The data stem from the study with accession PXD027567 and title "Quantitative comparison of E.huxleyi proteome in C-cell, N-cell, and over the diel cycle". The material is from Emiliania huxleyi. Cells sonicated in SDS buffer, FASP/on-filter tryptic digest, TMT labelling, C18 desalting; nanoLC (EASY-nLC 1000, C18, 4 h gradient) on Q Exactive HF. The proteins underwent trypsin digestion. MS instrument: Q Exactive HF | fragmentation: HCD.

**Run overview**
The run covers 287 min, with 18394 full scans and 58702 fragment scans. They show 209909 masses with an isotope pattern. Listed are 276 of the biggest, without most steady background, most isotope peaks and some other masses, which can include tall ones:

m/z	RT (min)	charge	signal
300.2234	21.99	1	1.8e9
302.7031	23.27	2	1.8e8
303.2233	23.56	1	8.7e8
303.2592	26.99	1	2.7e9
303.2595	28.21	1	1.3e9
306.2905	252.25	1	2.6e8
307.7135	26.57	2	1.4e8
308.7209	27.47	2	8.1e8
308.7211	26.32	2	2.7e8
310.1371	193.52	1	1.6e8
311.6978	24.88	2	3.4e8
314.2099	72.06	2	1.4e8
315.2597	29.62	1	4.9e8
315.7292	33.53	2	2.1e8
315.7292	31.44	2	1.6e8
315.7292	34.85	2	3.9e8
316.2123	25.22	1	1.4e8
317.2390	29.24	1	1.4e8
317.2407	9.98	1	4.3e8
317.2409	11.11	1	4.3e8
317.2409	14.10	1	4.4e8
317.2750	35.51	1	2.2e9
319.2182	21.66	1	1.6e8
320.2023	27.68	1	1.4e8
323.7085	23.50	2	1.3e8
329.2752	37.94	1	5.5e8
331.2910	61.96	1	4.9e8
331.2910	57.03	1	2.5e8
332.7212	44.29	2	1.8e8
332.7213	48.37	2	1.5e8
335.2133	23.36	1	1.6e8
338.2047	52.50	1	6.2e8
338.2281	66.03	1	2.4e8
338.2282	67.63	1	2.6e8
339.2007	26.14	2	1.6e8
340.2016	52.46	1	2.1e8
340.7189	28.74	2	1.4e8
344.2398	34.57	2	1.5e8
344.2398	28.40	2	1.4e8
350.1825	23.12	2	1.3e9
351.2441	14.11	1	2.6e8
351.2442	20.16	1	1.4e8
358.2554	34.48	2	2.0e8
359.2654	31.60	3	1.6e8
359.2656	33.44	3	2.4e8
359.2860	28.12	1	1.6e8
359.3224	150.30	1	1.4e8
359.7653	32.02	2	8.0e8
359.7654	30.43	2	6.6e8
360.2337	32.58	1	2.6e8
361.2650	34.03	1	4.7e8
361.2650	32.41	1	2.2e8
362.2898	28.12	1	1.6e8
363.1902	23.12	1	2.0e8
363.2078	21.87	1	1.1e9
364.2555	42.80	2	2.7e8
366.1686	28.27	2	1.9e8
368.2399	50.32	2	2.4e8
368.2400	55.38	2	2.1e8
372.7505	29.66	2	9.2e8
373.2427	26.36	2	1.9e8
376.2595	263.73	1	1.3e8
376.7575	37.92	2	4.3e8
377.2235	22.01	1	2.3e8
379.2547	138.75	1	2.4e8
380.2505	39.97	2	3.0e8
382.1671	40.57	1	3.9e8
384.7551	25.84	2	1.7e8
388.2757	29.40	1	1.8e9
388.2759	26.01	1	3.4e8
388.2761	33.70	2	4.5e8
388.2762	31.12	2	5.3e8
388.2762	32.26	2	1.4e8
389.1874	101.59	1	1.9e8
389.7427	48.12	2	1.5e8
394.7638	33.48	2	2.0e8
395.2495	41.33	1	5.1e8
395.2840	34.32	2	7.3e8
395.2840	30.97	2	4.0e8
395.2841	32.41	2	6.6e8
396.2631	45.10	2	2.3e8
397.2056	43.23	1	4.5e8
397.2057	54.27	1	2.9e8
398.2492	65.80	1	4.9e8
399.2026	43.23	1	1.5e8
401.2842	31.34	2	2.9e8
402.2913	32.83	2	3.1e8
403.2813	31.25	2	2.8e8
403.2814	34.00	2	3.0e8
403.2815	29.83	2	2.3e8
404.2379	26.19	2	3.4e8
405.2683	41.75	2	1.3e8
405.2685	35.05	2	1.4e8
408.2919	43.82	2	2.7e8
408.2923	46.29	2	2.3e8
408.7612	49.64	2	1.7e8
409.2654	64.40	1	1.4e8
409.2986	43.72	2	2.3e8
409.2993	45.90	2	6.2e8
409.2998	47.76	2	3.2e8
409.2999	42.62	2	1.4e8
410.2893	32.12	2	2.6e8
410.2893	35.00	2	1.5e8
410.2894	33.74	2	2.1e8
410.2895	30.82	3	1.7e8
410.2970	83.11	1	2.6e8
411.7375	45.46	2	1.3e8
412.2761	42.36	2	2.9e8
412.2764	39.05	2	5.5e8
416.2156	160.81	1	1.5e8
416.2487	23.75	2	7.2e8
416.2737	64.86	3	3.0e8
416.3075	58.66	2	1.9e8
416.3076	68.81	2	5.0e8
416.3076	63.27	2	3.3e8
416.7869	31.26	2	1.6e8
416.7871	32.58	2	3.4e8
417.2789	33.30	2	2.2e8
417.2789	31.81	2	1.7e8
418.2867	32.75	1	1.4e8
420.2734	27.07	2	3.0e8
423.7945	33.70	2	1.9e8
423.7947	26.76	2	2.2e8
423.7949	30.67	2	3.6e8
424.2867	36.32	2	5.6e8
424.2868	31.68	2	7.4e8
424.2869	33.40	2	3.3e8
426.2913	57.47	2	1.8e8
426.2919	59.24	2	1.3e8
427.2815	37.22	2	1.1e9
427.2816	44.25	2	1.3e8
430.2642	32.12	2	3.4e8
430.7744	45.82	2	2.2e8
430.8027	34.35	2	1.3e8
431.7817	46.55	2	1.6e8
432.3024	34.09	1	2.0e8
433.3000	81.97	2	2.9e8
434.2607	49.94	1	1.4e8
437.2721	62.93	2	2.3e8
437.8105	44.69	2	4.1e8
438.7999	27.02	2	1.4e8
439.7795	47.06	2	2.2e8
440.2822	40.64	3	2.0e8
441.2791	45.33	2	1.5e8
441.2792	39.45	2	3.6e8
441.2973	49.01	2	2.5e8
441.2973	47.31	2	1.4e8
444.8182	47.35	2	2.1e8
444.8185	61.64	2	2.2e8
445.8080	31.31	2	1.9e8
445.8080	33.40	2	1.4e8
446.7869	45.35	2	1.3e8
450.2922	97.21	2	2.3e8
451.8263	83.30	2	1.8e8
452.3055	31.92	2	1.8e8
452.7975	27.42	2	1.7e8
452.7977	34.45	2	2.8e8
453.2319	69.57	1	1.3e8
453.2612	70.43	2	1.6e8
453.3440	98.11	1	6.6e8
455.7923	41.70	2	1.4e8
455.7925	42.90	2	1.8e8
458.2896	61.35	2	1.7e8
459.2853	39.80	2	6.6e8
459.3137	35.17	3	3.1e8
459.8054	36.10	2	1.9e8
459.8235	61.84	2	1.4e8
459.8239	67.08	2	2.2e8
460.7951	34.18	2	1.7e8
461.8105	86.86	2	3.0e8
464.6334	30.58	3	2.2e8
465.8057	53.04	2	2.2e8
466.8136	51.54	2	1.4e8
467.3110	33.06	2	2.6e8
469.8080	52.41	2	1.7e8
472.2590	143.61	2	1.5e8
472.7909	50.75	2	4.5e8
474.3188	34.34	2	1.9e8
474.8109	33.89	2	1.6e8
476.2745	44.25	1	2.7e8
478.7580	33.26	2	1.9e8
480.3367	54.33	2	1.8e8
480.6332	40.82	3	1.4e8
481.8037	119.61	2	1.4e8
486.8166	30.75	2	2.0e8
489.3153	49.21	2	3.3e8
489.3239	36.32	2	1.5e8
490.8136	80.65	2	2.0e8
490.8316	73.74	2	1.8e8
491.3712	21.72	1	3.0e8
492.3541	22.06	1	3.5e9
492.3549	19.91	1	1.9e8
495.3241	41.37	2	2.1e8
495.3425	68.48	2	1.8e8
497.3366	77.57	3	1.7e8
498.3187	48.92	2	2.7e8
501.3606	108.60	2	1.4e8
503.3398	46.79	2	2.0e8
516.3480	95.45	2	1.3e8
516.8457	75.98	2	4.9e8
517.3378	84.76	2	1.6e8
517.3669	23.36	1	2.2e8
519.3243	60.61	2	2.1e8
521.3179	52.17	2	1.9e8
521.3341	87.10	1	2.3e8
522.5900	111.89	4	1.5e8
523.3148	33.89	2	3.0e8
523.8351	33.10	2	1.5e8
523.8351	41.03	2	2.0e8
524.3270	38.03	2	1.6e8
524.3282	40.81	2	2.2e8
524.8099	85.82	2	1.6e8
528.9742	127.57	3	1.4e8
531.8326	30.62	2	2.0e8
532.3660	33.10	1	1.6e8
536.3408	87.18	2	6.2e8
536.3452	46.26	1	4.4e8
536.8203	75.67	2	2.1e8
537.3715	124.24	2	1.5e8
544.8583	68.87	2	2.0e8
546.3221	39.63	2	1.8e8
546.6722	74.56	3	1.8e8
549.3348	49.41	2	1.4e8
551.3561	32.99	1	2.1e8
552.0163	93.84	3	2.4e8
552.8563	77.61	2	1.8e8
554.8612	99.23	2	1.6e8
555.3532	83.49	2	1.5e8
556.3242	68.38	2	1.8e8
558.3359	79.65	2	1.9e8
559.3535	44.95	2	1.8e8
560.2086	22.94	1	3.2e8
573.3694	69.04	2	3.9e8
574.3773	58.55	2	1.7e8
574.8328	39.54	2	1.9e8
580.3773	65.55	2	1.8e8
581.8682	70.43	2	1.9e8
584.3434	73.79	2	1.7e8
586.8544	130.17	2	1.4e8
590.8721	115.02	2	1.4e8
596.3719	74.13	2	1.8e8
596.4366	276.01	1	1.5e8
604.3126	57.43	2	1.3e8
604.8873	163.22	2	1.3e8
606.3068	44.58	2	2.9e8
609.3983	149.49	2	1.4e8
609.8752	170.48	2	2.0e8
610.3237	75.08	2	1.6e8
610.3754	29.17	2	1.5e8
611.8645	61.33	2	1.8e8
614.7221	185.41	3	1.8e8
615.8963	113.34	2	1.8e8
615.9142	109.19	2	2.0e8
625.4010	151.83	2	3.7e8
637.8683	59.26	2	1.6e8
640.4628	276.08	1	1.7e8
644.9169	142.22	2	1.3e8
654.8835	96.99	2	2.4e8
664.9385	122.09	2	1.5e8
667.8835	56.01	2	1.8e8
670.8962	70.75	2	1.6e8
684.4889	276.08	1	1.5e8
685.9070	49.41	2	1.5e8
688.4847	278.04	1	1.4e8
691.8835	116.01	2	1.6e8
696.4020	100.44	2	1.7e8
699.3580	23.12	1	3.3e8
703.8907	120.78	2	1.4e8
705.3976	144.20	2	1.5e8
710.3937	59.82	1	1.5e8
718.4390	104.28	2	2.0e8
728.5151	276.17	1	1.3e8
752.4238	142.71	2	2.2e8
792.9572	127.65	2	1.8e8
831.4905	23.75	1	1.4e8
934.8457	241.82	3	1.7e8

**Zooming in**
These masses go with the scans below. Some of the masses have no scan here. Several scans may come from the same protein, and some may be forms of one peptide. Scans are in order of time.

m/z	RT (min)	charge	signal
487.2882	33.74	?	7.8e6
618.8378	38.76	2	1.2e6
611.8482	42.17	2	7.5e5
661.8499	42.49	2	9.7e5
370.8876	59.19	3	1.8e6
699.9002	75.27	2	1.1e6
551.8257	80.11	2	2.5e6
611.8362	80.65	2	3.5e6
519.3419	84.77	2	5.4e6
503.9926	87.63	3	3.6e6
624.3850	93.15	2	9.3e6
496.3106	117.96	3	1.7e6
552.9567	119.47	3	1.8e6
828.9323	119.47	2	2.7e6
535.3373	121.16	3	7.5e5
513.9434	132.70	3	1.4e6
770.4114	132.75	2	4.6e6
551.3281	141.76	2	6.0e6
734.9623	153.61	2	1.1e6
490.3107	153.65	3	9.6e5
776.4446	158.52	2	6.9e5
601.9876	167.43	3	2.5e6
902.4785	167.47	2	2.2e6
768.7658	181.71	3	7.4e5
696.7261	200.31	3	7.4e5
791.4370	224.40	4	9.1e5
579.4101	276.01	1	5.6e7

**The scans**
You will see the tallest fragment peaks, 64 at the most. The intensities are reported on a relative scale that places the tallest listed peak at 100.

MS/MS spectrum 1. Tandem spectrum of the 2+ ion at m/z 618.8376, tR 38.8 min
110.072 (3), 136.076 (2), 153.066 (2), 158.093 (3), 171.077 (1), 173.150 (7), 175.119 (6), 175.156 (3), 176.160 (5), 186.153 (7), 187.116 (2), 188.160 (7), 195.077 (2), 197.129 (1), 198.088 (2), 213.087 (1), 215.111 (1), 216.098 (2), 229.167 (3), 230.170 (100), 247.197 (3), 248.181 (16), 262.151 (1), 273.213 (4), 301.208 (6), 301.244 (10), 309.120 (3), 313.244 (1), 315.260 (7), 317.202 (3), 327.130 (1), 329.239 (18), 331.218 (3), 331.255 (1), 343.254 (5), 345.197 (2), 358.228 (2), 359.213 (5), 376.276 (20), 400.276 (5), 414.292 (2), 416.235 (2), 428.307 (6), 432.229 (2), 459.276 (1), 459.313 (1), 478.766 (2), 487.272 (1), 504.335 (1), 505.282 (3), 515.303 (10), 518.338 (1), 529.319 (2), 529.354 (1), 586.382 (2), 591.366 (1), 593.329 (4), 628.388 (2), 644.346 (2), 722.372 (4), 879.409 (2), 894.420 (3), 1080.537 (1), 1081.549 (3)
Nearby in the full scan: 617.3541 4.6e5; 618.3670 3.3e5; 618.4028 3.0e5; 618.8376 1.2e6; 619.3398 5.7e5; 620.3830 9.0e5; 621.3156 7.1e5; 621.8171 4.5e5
Fragment annotation: 376.276 y1; 593.329 y3; 722.372 y4; 894.420 y6; 343.254 b1; 400.276 b2; 515.303 b3; 644.346 b4; 315.260 a1; 230.170 cleaved tag
Top hit: (tmt)-IGDEGC(cam)K(tmt), probability 95%

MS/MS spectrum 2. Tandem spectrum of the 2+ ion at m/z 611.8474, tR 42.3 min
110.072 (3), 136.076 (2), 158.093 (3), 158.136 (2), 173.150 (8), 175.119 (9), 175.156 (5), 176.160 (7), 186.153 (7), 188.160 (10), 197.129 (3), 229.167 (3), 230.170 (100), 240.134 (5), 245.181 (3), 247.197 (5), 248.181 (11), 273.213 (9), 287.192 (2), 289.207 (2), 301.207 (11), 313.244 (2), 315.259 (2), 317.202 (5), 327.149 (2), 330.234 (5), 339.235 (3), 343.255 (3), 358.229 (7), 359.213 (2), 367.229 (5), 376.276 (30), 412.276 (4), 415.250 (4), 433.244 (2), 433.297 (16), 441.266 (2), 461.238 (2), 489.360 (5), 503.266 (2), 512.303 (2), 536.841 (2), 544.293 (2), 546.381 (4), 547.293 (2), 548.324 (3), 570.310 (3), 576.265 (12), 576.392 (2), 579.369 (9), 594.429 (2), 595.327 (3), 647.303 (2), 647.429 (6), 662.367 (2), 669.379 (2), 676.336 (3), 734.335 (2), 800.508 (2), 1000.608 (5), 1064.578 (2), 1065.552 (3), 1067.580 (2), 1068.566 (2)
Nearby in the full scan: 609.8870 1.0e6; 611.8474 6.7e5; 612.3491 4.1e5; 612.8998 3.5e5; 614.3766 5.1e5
Fragment annotation: 376.276 y1; 489.360 y2; 576.392 y3; 647.429 y4; 301.207 b1; 461.238 b2; 576.265 b3; 647.303 b4; 734.335 b5; 273.213 a1; 433.244 a2; 230.170 cleaved tag
Top hit: (tmt)-AC(cam)DASLK(tmt), probability 99%

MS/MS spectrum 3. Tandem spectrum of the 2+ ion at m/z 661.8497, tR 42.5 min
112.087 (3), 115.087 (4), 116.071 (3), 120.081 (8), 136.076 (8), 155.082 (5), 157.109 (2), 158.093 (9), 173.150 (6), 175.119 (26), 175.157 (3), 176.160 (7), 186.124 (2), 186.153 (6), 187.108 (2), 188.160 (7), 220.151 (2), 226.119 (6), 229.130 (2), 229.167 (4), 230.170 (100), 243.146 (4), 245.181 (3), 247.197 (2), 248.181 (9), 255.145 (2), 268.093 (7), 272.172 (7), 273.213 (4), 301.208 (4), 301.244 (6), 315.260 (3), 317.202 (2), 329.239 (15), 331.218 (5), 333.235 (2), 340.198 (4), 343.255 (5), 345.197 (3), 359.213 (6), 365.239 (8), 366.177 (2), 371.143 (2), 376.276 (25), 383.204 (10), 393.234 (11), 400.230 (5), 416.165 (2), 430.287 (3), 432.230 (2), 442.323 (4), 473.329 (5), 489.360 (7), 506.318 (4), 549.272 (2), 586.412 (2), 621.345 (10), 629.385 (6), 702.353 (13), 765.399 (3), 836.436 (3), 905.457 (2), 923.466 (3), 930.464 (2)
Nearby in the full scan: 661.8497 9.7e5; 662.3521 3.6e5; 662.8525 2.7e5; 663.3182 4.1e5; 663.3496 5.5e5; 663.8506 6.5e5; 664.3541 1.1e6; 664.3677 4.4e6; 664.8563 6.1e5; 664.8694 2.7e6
Fragment annotation: 175.119 y1; 400.230 y4; 702.353 y8; 930.464 y10; 393.234 b1; 506.318 b2; 621.345 b3; 765.399 b5; 836.436 b6; 923.466 b7; 157.109 y1-H2O; 158.093 y1-NH3; 229.130 y2-NH3; 383.204 y4-NH3; 905.457 b7-H2O; 365.239 a1; 226.119 int PGA; 112.087 imm R-NH3; 136.076 imm Y; 230.170 cleaved tag
Top hit: (tmt)-YLDGSASPGAR, probability 99%

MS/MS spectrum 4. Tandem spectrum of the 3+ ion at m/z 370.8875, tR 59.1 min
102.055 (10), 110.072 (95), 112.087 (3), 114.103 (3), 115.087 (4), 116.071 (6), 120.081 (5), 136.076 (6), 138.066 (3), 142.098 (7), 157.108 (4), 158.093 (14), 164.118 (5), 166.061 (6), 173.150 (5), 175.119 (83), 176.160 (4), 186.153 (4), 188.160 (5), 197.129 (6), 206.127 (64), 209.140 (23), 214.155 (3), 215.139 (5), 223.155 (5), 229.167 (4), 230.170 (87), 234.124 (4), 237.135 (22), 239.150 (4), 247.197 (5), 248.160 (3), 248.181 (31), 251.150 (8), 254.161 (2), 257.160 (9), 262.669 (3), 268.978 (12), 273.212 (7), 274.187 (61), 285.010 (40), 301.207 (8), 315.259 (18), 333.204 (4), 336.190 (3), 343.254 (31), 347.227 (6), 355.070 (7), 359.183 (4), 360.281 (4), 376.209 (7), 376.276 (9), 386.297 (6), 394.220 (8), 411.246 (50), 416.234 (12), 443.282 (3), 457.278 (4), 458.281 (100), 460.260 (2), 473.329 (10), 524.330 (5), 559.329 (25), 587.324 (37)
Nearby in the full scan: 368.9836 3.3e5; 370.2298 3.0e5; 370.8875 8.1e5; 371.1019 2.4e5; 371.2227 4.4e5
Fragment annotation: 175.119 y1; 274.187 y2; 411.246 y3; 206.127 y3^2+; 524.330 y4; 262.669 y4^2+; 343.254 b1; 458.281 b2; 587.324 b3; 157.108 y1-H2O; 158.093 y1-NH3; 257.160 y2-NH3; 394.220 y3-NH3; 315.259 a1; 559.329 a3; 209.140 int HV-CO; 223.155 int IH-CO; 237.135 int HV; 251.150 int IH; 102.055 imm E; 110.072 imm H; 112.087 imm R-NH3; 230.170 cleaved tag
Top hit: (tmt)-IDEIHVR, probability 99%

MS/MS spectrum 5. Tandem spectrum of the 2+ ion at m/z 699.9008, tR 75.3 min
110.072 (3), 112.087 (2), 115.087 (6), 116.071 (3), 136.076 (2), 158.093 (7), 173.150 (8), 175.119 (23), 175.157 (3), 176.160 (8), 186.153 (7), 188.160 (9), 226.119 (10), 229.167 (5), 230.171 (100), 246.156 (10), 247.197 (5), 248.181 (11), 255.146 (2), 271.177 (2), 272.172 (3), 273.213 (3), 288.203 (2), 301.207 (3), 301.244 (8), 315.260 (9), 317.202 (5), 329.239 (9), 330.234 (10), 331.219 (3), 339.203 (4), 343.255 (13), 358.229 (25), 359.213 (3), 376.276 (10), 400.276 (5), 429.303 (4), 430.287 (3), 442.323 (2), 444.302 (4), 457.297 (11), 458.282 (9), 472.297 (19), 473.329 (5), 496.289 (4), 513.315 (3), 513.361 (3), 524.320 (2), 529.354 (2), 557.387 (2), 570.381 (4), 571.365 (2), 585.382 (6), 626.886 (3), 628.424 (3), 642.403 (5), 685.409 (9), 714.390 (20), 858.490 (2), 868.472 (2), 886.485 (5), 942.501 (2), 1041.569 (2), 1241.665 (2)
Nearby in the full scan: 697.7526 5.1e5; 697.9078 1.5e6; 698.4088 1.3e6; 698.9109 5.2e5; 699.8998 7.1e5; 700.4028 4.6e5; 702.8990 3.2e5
Fragment annotation: 175.119 y1; 288.203 y2; 513.315 y4; 714.390 y7; 942.501 y9; 1041.569 y10; 358.229 b1; 457.297 b2; 570.381 b3; 685.409 b4; 886.485 b7; 158.093 y1-NH3; 271.177 y2-NH3; 496.289 y4-NH3; 868.472 b7-H2O; 330.234 a1; 429.303 a2; 858.490 a7; 339.203 int PQL; 112.087 imm R-NH3; 230.171 cleaved tag
Top hit: (tmt)-QVLDGGSPQLR, probability 99%

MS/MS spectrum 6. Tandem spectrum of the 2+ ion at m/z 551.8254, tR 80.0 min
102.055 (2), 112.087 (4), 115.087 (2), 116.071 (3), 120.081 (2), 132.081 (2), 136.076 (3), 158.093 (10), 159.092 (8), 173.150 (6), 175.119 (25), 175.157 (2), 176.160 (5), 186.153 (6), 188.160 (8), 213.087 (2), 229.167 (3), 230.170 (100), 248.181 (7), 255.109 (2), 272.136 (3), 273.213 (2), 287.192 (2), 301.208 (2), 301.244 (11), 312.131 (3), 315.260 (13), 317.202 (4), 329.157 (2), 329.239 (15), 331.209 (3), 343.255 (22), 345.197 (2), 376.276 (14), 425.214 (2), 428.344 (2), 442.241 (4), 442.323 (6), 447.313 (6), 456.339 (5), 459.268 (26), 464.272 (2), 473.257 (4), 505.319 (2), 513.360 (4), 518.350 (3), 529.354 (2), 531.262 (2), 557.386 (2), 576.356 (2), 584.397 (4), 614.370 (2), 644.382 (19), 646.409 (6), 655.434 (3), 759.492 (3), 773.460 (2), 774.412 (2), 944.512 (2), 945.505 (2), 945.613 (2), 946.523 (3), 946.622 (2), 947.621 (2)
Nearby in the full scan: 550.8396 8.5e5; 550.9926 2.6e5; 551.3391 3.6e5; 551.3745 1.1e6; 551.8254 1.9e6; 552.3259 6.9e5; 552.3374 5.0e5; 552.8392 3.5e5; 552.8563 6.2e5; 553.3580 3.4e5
Fragment annotation: 175.119 y1; 459.268 y4; 774.412 y7; 329.239 b1; 442.323 b2; 529.354 b3; 644.382 b4; 158.093 y1-NH3; 272.136 y2-NH3; 329.157 y3-NH3; 442.241 y4-NH3; 301.244 a1; 112.087 imm R-NH3; 230.170 cleaved tag
Top hit: (tmt)-VLSDLGNR, probability 95%

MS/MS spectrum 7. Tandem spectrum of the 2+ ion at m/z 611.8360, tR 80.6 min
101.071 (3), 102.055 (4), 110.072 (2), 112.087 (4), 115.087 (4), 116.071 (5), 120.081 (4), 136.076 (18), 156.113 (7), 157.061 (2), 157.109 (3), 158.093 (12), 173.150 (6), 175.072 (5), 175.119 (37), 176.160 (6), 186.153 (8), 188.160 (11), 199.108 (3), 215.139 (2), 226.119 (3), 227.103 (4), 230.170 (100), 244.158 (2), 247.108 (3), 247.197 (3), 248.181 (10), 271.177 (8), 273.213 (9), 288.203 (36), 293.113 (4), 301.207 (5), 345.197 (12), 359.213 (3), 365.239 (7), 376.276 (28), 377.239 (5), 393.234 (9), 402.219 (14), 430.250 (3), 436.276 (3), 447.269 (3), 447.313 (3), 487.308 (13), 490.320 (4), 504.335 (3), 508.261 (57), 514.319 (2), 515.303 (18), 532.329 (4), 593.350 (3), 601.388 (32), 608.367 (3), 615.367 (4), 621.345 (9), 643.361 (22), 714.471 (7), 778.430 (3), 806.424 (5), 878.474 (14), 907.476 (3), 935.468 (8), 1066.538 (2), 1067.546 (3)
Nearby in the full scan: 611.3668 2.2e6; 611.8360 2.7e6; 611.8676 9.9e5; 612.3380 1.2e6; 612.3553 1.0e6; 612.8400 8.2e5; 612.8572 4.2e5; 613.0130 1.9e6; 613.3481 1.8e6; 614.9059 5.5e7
Fragment annotation: 175.119 y1; 288.203 y2; 878.474 y7; 345.197 b1; 402.219 b2; 515.303 b3; 643.361 b4; 806.424 b5; 935.468 b6; 157.109 y1-H2O; 158.093 y1-NH3; 271.177 y2-NH3; 487.308 a3; 615.367 a4; 778.430 a5; 907.476 a6; 101.071 imm Q; 102.055 imm E; 112.087 imm R-NH3; 136.076 imm Y; 230.170 cleaved tag
Top hit: (tmt)-DGIQYELR, probability 99%

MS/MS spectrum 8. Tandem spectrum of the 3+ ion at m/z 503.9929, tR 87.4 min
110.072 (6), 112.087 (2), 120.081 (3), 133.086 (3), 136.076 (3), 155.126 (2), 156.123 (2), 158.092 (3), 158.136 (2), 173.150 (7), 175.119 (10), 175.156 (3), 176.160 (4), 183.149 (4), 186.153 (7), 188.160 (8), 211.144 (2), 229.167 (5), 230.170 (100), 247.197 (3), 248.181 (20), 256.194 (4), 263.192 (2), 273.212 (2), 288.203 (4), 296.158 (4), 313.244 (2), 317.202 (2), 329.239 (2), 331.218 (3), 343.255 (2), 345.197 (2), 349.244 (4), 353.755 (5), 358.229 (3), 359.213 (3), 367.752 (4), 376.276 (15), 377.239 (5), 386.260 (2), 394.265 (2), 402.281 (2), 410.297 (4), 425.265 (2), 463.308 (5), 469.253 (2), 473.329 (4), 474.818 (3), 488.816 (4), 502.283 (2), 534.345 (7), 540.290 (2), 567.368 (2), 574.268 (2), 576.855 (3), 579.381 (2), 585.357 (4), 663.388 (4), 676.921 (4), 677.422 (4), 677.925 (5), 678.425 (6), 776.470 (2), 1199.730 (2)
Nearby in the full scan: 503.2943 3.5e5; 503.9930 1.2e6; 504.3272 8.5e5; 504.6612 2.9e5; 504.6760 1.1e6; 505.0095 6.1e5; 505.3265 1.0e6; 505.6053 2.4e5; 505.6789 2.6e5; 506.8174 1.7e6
Fragment annotation: 376.276 y1; 463.308 y2; 534.345 y3; 663.388 y4; 776.470 y5; 567.368 y6^2+; 377.239 b1; 367.752 b2^2+; 488.816 b4^2+; 349.244 a1; 120.081 imm F; 230.170 cleaved tag
Top hit: (tmt)-FK(tmt)IEASK(tmt), probability 99%

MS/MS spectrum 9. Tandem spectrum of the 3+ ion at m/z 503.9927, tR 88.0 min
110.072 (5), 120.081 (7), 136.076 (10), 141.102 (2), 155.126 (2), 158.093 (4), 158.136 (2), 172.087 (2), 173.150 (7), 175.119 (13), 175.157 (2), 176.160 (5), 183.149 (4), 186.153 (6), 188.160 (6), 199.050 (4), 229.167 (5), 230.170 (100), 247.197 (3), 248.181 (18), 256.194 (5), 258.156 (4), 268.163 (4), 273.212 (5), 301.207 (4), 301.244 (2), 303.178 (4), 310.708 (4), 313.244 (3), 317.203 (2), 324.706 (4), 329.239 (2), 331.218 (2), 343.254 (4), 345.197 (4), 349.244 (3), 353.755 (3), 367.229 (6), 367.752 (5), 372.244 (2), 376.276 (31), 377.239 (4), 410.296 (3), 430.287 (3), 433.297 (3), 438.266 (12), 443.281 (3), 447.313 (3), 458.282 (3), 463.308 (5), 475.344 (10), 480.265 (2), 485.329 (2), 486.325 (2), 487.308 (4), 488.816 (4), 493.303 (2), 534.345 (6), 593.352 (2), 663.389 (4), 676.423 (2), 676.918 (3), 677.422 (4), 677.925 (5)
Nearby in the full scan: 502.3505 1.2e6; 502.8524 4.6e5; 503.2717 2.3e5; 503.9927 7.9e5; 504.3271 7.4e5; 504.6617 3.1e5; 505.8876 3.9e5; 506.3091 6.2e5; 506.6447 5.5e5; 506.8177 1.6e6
Same precursor as scan 8. The peaks in common include that scan's b1, b2^2+, b4^2+, y1, y2, y3 and y4.
Fragment annotation: 376.276 y1; 463.308 y2; 534.345 y3; 663.389 y4; 377.239 b1; 367.752 b2^2+; 488.816 b4^2+; 349.244 a1; 120.081 imm F; 230.170 cleaved tag
Top hit: (tmt)-FK(tmt)IEASK(tmt), probability 99%

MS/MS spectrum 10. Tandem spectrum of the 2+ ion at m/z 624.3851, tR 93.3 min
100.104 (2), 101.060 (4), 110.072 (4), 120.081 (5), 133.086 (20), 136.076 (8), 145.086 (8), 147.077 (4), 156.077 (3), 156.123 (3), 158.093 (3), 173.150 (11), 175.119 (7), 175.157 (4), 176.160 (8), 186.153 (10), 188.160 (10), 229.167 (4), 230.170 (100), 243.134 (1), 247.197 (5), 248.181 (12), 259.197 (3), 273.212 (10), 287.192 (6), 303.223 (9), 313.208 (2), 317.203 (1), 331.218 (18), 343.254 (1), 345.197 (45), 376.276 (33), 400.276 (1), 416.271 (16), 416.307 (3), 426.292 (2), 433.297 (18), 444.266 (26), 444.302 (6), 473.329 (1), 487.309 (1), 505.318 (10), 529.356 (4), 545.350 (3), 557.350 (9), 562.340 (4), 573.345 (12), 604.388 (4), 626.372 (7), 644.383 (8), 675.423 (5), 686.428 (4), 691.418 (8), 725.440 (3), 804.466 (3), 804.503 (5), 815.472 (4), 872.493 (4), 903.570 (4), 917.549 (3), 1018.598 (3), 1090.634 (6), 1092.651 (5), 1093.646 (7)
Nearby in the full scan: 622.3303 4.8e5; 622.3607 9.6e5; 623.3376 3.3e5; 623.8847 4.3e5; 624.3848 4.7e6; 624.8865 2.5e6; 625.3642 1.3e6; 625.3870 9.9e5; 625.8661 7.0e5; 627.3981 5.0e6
Fragment annotation: 376.276 y1; 505.318 y2; 604.388 y3; 691.418 y4; 804.503 y5; 903.570 y6; 345.197 b1; 444.266 b2; 557.350 b3; 644.383 b4; 872.493 b6; 487.309 y2-H2O; 626.372 b4-H2O; 725.440 b5-H2O; 317.203 a1; 416.271 a2; 529.356 a3; 230.170 cleaved tag
Top hit: (tmt)-DVISVEK(tmt), probability 99%

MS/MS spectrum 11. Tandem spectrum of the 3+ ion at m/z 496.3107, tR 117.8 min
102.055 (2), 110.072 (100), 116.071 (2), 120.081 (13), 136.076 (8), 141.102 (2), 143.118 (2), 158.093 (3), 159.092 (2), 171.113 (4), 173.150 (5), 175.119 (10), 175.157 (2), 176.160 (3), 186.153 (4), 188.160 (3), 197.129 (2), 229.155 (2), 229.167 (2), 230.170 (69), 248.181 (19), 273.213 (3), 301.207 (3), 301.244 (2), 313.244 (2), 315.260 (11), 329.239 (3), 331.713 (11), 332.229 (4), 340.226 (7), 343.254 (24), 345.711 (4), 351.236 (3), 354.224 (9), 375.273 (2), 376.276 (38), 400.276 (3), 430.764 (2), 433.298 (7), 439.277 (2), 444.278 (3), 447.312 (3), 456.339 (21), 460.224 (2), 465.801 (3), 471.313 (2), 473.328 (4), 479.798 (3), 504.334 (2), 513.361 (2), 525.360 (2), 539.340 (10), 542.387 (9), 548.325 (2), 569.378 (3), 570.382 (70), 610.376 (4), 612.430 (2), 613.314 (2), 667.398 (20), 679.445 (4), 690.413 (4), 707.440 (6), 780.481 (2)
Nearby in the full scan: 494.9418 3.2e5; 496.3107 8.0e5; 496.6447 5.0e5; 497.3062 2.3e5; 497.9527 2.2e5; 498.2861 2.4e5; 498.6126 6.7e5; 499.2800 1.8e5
Fragment annotation: 376.276 y1; 539.340 y2; 610.376 y3; 667.398 y4; 780.481 y5; 343.254 b1; 456.339 b2; 570.382 b3; 707.440 b4; 354.224 b4^2+; 439.277 b6^2+; 690.413 b4-NH3; 345.711 b4-NH3^2+; 430.764 b6-NH3^2+; 315.260 a1; 542.387 a3; 679.445 a4; 143.118 int LG-CO; 171.113 int LG; 110.072 imm H; 136.076 imm Y; 230.170 cleaved tag
Top hit: (tmt)-ILNHLGAYK(tmt), probability 99%

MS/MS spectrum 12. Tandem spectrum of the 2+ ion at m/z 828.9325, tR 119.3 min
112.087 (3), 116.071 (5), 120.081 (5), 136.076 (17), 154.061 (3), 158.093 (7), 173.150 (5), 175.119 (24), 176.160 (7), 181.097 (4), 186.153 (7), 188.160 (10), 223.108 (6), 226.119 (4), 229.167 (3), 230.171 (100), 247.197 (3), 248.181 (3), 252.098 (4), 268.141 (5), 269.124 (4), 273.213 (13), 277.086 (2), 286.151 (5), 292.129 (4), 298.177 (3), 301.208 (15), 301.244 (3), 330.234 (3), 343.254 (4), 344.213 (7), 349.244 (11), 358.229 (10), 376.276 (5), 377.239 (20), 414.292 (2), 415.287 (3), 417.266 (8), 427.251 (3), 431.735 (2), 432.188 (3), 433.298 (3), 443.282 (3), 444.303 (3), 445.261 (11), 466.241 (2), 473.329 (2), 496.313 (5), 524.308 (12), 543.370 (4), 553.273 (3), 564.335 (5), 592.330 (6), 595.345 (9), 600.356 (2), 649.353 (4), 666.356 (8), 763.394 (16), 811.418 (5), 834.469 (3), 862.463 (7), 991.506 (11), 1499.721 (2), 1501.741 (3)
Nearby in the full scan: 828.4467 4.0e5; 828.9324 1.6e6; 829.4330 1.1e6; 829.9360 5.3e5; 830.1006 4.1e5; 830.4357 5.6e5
Fragment annotation: 175.119 y1; 466.241 y3; 553.273 y4; 666.356 y5; 301.208 b1; 358.229 b2; 445.261 b3; 592.330 b4; 649.353 b5; 763.394 b6; 862.463 b7; 991.506 b8; 158.093 y1-NH3; 286.151 y2-NH3; 427.251 b3-H2O; 273.213 a1; 330.234 a2; 417.266 a3; 564.335 a4; 834.469 a7; 292.129 int GSF; 112.087 imm R-NH3; 120.081 imm F; 136.076 imm Y; 230.171 cleaved tag
Top hit: (tmt)-AGSFGNVELSYQR, probability 99%

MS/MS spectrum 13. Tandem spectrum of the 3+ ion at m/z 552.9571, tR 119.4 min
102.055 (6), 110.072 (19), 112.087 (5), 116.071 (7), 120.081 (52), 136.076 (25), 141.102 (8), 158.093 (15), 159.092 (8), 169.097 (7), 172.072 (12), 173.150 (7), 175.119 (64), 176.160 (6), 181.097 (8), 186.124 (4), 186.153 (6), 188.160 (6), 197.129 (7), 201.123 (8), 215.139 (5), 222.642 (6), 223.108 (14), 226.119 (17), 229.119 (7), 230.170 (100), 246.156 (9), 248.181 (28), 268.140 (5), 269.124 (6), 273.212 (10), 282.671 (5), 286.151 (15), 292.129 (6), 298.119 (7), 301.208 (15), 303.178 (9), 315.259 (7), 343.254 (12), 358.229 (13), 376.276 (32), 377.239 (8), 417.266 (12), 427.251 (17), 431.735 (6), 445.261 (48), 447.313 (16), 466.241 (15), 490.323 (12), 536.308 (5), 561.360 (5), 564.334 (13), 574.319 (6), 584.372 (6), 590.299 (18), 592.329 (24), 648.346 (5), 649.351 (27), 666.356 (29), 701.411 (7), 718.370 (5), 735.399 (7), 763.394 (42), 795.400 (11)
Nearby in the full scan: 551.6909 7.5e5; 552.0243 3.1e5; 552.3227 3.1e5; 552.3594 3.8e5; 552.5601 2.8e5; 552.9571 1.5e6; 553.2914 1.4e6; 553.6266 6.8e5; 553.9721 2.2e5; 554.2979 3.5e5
Same neutral mass as scan 12, in a different charge state and at about the same time. The peaks in common include that scan's b2, b3, b4, b5, b6, y1, y3 and y5.
Fragment annotation: 175.119 y1; 303.178 y2; 466.241 y3; 666.356 y5; 795.400 y6; 301.208 b1; 358.229 b2; 445.261 b3; 592.329 b4; 649.351 b5; 763.394 b6; 158.093 y1-NH3; 286.151 y2-NH3; 648.346 y5-H2O; 427.251 b3-H2O; 574.319 b4-H2O; 273.212 a1; 417.266 a3; 564.334 a4; 735.399 a6; 172.072 int GN; 201.123 int LS; 229.119 int VE; 292.129 int YQ; 102.055 imm E; 112.087 imm R-NH3; 120.081 imm F; 136.076 imm Y; 230.170 cleaved tag
Top hit: (tmt)-AGSFGNVELSYQR, probability 99%

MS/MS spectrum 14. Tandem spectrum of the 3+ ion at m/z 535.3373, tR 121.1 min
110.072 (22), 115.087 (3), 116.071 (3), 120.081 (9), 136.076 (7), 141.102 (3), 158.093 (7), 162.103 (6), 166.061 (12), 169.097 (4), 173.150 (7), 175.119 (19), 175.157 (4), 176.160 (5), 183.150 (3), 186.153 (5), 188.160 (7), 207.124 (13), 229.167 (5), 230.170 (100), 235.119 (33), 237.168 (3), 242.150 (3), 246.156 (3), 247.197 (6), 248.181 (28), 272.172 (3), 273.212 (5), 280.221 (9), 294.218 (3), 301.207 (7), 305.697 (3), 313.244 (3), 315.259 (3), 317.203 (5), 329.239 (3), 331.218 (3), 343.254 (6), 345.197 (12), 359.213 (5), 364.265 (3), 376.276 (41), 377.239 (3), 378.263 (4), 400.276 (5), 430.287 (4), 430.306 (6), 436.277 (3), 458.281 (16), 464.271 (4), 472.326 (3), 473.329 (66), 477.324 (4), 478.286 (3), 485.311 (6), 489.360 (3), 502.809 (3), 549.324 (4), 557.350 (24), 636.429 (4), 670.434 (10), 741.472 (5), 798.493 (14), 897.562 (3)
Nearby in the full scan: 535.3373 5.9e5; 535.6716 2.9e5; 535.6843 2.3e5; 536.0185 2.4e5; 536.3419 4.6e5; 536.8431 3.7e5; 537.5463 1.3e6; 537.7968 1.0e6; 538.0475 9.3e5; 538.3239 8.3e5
Fragment annotation: 376.276 y1; 473.329 y2; 237.168 y2^2+; 305.697 y3^2+; 345.197 b1; 458.281 b2; 557.350 b3; 670.434 b4; 741.472 b5; 798.493 b6; 897.562 b7; 317.203 a1; 430.287 a2; 242.150 int IAG; 110.072 imm H; 230.170 cleaved tag
Top hit: (tmt)-DIVIAGVPHPK(tmt), probability 99%

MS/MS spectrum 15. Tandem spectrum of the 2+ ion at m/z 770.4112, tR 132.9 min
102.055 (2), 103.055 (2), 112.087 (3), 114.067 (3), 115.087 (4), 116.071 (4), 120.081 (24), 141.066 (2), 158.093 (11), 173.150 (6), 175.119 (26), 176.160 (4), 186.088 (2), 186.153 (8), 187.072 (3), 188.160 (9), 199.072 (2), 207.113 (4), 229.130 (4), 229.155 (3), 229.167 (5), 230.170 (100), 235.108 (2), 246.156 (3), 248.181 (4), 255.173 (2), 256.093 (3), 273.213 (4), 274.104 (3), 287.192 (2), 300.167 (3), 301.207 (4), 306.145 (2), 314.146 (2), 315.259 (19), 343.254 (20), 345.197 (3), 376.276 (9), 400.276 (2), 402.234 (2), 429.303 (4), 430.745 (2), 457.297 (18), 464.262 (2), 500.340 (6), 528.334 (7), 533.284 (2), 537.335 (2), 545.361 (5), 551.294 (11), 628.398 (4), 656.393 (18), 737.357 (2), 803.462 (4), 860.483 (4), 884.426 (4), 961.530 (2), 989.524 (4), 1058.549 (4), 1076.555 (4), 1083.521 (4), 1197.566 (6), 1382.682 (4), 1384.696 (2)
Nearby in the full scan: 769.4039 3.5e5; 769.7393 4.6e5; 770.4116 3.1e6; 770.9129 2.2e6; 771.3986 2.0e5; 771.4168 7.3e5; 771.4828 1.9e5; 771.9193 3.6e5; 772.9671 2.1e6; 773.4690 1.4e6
Fragment annotation: 175.119 y1; 246.156 y2; 464.262 y4; 551.294 y5; 737.357 y7; 884.426 y8; 1083.521 y10; 1197.566 y11; 343.254 b1; 457.297 b2; 528.334 b3; 656.393 b4; 803.462 b5; 860.483 b6; 989.524 b7; 1076.555 b8; 158.093 y1-NH3; 229.130 y2-NH3; 300.167 y3-NH3; 533.284 y5-H2O; 1058.549 b8-H2O; 315.259 a1; 429.303 a2; 500.340 a3; 628.398 a4; 961.530 a7; 186.088 int NA; 187.072 int GE; 207.113 int SF-CO; 235.108 int SF; 256.093 int GES-H2O; 274.104 int GES; 306.145 int SFA; 314.146 int NAQ; 102.055 imm E; 112.087 imm R-NH3; 120.081 imm F; 230.170 cleaved tag
Top hit: (tmt)-INAQFGESFAAR, probability 99%

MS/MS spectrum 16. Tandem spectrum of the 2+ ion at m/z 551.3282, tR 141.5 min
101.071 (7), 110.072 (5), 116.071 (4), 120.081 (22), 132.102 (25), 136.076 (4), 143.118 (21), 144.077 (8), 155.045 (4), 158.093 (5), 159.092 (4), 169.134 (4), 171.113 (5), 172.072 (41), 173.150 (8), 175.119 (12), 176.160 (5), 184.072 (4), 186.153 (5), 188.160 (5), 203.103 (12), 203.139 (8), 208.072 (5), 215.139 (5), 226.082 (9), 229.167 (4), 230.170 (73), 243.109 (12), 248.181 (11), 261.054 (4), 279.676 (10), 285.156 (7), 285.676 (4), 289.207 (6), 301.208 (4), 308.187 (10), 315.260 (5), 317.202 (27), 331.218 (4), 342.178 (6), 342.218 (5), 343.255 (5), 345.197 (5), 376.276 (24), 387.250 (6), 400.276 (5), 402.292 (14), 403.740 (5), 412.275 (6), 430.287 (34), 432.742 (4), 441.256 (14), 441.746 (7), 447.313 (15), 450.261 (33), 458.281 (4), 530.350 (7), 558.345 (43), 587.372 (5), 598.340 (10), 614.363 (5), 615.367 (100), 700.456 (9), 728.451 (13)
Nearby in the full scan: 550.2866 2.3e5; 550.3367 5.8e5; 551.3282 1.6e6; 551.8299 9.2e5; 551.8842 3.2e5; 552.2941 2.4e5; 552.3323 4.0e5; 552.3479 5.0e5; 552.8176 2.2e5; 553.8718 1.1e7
Fragment annotation: -
Top hit: not identified

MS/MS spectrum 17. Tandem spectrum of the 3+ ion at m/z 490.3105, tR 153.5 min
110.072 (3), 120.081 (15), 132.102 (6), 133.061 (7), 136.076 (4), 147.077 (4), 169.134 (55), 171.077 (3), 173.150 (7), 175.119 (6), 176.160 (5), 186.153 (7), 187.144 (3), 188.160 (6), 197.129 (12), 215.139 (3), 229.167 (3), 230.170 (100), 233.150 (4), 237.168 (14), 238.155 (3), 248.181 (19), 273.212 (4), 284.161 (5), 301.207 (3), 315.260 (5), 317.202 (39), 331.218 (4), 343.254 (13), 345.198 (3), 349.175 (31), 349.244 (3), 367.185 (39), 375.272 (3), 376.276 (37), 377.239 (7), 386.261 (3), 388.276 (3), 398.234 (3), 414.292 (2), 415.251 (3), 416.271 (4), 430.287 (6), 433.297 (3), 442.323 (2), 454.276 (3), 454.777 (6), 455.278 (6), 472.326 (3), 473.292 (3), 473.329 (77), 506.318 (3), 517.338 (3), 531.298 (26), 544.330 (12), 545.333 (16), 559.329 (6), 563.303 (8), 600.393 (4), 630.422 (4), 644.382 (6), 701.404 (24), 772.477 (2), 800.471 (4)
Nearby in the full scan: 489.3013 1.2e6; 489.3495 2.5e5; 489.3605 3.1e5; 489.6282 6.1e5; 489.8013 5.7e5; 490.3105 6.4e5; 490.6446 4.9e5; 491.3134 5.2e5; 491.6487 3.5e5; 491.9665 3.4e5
Fragment annotation: 376.276 y1; 473.329 y2; 237.168 y2^2+; 317.202 b1; 416.271 b2; 531.298 b3; 644.382 b4; 701.404 b5; 800.471 b6; 388.276 a2; 772.477 a6; 230.170 cleaved tag
Top hit: (tmt)-SVDLGVPVPK(tmt), probability 99%

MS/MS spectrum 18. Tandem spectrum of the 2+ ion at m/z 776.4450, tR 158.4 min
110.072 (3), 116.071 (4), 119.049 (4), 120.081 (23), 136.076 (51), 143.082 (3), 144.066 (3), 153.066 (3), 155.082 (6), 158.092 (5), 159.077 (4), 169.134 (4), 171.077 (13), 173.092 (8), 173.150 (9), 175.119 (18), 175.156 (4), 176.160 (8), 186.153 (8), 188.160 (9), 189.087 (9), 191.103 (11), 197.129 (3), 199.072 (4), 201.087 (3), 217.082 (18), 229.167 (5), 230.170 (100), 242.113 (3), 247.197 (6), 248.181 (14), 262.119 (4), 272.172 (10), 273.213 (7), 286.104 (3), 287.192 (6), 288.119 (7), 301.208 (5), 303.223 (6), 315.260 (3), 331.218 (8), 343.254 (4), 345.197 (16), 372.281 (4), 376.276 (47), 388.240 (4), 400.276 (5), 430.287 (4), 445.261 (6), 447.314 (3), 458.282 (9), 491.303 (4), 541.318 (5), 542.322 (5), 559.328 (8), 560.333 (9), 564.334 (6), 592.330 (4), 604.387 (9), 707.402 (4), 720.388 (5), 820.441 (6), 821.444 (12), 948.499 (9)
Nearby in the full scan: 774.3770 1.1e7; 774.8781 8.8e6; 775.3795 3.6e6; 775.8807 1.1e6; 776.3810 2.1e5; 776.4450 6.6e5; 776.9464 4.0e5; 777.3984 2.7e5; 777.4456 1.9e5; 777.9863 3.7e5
Fragment annotation: 376.276 y1; 491.303 y2; 604.387 y3; 331.218 b1; 388.240 b2; 445.261 b3; 592.330 b4; 720.388 b5; 948.499 b7; 303.223 a1; 564.334 a4; 262.119 int GGF; 120.081 imm F; 230.170 cleaved tag
Top hit: (tmt)-TGGFQLDLDK(tmt), probability 99%

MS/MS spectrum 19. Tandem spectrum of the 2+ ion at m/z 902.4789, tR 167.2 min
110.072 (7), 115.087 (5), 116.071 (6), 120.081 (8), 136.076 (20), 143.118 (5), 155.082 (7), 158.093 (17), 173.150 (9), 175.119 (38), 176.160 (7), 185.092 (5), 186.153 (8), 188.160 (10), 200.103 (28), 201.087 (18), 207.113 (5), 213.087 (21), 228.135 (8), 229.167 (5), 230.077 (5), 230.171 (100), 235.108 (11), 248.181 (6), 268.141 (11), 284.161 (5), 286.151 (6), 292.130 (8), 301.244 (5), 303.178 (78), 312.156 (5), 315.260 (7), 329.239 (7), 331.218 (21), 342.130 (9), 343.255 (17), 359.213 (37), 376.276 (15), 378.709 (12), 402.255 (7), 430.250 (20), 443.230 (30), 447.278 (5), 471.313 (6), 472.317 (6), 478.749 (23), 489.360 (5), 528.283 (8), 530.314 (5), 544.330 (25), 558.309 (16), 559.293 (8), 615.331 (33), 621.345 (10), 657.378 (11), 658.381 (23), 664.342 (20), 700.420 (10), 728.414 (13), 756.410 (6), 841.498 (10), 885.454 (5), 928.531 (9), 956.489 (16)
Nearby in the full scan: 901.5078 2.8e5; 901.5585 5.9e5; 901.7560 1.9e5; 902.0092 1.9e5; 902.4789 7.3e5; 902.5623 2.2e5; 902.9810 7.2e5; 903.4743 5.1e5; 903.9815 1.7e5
Fragment annotation: 175.119 y1; 303.178 y3; 664.342 y6; 359.213 b1; 430.250 b2; 558.309 b3; 615.331 b4; 728.414 b5; 841.498 b6; 928.531 b7; 158.093 y1-NH3; 286.151 y3-NH3; 331.218 a1; 402.255 a2; 530.314 a3; 700.420 a5; 312.156 int PDV; 120.081 imm F; 230.171 cleaved tag
Top hit: (tmt)-EAQGILSPDVFDGAR, probability 99%

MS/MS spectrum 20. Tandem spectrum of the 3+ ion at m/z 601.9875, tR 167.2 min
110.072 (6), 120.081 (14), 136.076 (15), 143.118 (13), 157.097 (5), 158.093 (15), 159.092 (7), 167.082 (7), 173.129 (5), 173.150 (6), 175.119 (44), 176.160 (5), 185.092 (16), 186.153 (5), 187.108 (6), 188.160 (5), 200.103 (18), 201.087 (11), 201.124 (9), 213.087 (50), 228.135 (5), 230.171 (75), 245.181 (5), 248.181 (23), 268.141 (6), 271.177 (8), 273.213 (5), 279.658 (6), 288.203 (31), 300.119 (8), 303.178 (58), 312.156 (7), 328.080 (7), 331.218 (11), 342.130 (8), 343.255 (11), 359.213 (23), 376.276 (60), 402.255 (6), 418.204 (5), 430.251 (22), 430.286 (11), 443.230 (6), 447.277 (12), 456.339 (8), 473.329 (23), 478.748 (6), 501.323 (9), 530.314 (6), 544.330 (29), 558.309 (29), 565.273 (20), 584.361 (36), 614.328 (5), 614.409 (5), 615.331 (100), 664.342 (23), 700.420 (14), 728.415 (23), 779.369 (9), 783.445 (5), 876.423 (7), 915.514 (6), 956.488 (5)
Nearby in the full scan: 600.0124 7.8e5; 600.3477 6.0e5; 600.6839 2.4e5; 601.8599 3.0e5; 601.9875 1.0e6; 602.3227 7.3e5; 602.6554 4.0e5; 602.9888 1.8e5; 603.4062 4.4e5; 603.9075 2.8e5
Same neutral mass as scan 19, at another charge and at about the same time. The peaks in common include scan 19's b1, b2, b3, b4, b5, y1, y3 and y6.
Fragment annotation: 175.119 y1; 303.178 y3; 418.204 y4; 565.273 y5; 664.342 y6; 779.369 y7; 876.423 y8; 359.213 b1; 430.251 b2; 558.309 b3; 615.331 b4; 728.415 b5; 158.093 y1-NH3; 331.218 a1; 402.255 a2; 530.314 a3; 700.420 a5; 300.119 int SPD; 312.156 int PDV; 120.081 imm F; 230.171 cleaved tag
Top hit: (tmt)-EAQGILSPDVFDGAR, probability 99%

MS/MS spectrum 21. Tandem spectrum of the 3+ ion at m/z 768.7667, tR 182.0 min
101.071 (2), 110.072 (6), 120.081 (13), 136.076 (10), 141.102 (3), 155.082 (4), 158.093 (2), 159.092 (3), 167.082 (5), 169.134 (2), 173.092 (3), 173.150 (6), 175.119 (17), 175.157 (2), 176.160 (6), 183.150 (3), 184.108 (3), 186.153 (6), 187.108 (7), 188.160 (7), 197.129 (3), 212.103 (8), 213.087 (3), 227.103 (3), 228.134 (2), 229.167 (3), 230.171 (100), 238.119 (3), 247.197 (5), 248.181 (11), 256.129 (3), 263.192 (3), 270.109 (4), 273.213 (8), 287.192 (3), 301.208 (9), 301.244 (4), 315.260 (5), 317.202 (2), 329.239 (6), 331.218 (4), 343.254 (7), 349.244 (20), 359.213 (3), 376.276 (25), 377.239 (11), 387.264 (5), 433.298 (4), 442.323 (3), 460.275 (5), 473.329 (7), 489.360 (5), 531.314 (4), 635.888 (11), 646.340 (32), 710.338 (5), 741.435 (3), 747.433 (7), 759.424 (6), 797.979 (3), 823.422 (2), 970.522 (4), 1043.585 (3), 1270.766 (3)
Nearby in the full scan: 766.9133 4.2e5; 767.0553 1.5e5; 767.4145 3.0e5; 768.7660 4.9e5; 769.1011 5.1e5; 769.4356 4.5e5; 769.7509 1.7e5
Fragment annotation: 175.119 y1; 387.264 y4^2+; 1270.766 y9; 635.888 y9^2+; 741.435 y11^2+; 797.979 y12^2+; 377.239 b1; 710.338 b4; 823.422 b5; 158.093 y1-NH3; 460.275 b2-CH4SO; 531.314 b3-CH4SO; 646.340 b4-CH4SO; 759.424 b5-CH4SO; 970.522 b7-CH4SO; 349.244 a1; 747.433 prec-CH4SO^3+; 101.071 imm Q; 120.081 imm F; 230.171 cleaved tag
Top hit: (tmt)-FM(ox)ADLPNPGTLEQLK(tmt)R, probability 90%

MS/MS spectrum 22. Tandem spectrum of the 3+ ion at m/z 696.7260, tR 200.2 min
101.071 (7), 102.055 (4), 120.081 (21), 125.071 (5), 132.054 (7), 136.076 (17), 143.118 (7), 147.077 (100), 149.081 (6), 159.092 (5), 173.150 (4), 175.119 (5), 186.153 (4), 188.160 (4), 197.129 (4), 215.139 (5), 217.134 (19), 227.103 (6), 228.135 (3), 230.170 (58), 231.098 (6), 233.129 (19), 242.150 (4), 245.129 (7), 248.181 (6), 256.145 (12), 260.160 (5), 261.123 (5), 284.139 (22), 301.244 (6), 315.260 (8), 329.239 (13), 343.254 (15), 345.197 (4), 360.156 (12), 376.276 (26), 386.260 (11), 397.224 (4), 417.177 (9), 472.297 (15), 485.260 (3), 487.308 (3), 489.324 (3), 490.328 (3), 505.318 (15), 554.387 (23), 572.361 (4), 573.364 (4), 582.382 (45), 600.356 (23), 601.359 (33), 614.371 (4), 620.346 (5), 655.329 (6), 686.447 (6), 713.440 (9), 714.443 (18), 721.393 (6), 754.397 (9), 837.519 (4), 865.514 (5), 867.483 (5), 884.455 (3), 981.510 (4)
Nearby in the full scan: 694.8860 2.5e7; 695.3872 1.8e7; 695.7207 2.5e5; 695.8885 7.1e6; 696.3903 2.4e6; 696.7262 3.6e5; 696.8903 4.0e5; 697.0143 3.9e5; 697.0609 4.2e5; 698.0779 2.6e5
Fragment annotation: 376.276 y1; 505.318 y2; 620.346 y3; 721.393 y4; 884.455 y5; 981.510 y6; 329.239 b1; 386.260 b2; 582.382 b4; 865.514 b6; 487.308 y2-H2O; 301.244 a1; 554.387 a4; 837.519 a6; 397.224 int PWL; 101.071 imm Q; 102.055 imm E; 136.076 imm Y; 159.092 imm W; 230.170 cleaved tag
Top hit: (tmt)-VGPVPWLQPYTDEK(tmt) picked at isotope +1, probability 99%

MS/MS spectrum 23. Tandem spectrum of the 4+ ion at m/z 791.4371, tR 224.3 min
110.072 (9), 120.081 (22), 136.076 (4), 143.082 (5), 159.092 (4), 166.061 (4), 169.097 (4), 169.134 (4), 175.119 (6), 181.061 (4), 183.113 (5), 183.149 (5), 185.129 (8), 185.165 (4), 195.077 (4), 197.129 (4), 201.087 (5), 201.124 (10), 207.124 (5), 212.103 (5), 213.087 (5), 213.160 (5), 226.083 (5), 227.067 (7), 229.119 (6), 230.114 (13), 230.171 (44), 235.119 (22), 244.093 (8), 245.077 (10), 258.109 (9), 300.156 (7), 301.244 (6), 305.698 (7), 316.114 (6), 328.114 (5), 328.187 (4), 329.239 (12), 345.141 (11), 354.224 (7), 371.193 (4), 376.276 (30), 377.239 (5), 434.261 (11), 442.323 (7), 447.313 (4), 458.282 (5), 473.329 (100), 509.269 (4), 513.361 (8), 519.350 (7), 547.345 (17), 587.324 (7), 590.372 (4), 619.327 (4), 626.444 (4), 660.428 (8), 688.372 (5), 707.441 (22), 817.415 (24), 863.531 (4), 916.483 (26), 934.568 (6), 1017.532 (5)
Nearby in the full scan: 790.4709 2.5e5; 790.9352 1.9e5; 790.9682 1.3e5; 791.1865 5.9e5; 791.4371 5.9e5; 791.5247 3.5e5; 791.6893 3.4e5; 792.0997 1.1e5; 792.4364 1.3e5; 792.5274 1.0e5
Fragment annotation: 376.276 y1; 473.329 y2; 305.698 y3^2+; 707.441 y4; 354.224 y4^2+; 863.531 y6; 934.568 y7; 329.239 b1; 458.282 b2; 587.324 b3; 688.372 b4; 817.415 b5; 916.483 b6; 1017.532 b7; 301.244 a1; 143.082 int AA; 169.134 int VP-CO; 183.113 int VT-H2O; 185.129 int AL; 185.165 int IV-CO; 197.129 int VP; 201.087 int EA; 201.124 int VT; 207.124 int PH-CO; 212.103 int TQ-H2O; 213.160 int IV; 227.067 int DE-H2O; 229.119 int EV; 230.114 int TQ; 235.119 int PH; 244.093 int QD; 245.077 int DE; 258.109 int AAD; 300.156 int ADI; 316.114 int DEA; 328.187 int DIV; 345.141 int TQD; 371.193 int AADI; 110.072 imm H; 230.171 cleaved tag
Top hit: (tmt)-VEETEVTQDEALAAADIVIAGVPHPK(tmt) picked at isotope +2, probability 99%

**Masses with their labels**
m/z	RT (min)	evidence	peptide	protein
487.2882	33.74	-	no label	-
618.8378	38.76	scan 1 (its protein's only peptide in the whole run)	(tmt)-IGDEGC(cam)K(tmt)	Diphthine--ammonia ligase (R1DT35) (rests on one peptide)
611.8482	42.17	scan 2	(tmt)-AC(cam)DASLK(tmt)	NADP-dependent oxidoreductase domain-containing protein (A0A7S3S0L2)
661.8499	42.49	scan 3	(tmt)-YLDGSASPGAR	NADP-dependent oxidoreductase domain-containing protein (A0A7S3S0L2)
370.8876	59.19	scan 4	(tmt)-IDEIHVR	NADP-dependent oxidoreductase domain-containing protein (A0A7S3S0L2)
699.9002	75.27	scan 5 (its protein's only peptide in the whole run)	(tmt)-QVLDGGSPQLR	Ferrochelatase (A0A7S3RIR9) (rests on one peptide)
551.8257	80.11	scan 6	(tmt)-VLSDLGNR	Methylenetetrahydrofolate dehydrogenase (R1BZZ1)
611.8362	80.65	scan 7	(tmt)-DGIQYELR	Methylenetetrahydrofolate dehydrogenase (R1BZZ1)
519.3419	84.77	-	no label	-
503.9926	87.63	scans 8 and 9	(tmt)-FK(tmt)IEASK(tmt)	Methylenetetrahydrofolate dehydrogenase (R1BZZ1)
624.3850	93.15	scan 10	(tmt)-DVISVEK(tmt)	Methylenetetrahydrofolate dehydrogenase (R1BZZ1)
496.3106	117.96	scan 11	(tmt)-ILNHLGAYK(tmt)	Methylenetetrahydrofolate dehydrogenase (R1BZZ1)
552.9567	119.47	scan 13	(tmt)-AGSFGNVELSYQR	Uncharacterized protein (A0A7S3SSK6)
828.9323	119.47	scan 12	(tmt)-AGSFGNVELSYQR	Uncharacterized protein (A0A7S3SSK6)
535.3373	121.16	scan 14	(tmt)-DIVIAGVPHPK(tmt)	Methylenetetrahydrofolate dehydrogenase (R1BZZ1)
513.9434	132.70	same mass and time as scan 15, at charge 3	(tmt)-INAQFGESFAAR	Uncharacterized protein (A0A7S3SSK6)
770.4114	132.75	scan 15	(tmt)-INAQFGESFAAR	Uncharacterized protein (A0A7S3SSK6)
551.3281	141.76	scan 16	no label	-
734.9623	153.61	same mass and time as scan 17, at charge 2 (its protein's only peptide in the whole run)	(tmt)-SVDLGVPVPK(tmt)	Thioredoxin domain-containing protein (A0A7S3S4D1) (rests on one peptide)
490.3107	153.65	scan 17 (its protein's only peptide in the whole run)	(tmt)-SVDLGVPVPK(tmt)	Thioredoxin domain-containing protein (A0A7S3S4D1) (rests on one peptide)
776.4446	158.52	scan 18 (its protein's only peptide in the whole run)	(tmt)-TGGFQLDLDK(tmt)	Uncharacterized protein (R1FR04) (rests on one peptide)
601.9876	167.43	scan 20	(tmt)-EAQGILSPDVFDGAR	Uncharacterized protein (A0A7S3SSK6)
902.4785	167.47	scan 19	(tmt)-EAQGILSPDVFDGAR	Uncharacterized protein (A0A7S3SSK6)
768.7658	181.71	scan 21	(tmt)-FM(ox)ADLPNPGTLEQLK(tmt)R	Uncharacterized protein (A0A7S3SSK6)
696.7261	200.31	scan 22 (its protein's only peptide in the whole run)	(tmt)-VGPVPWLQPYTDEK(tmt) picked at isotope +1	Ferrochelatase (A0A7S3RIR9) (rests on one peptide)
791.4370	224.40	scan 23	(tmt)-VEETEVTQDEALAAADIVIAGVPHPK(tmt) picked at isotope +2	Methylenetetrahydrofolate dehydrogenase (R1BZZ1)
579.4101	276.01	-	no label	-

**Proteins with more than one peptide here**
- Scans 2, 3 and 4: 3 peptides of NADP-dependent oxidoreductase domain-containing protein (EHUX00137_LOCUS11708, A0A7S3S0L2). These scans cover residues 153-159, 291-301 and 386-392 of its 400 residues.
- Scans 5 and 22: 2 peptides of Ferrochelatase (EHUX00137_LOCUS3018, A0A7S3RIR9). These scans cover residues 131-141 and 313-326 of its 490 residues.
- Scans 6, 7, 8, 9, 10, 11, 14 and 23: 7 peptides of Methylenetetrahydrofolate dehydrogenase (EMIHUDRAFT_413904, R1BZZ1). These scans cover residues 59-66, 106-112, 131-138, 152-160 and 220-252 of its 304 residues.
- Scans 12, 13, 15, 19, 20 and 21: 4 peptides of Uncharacterized protein (EHUX00137_LOCUS26034, A0A7S3SSK6). These scans cover residues 39-69, 124-135 and 223-235 of its 313 residues.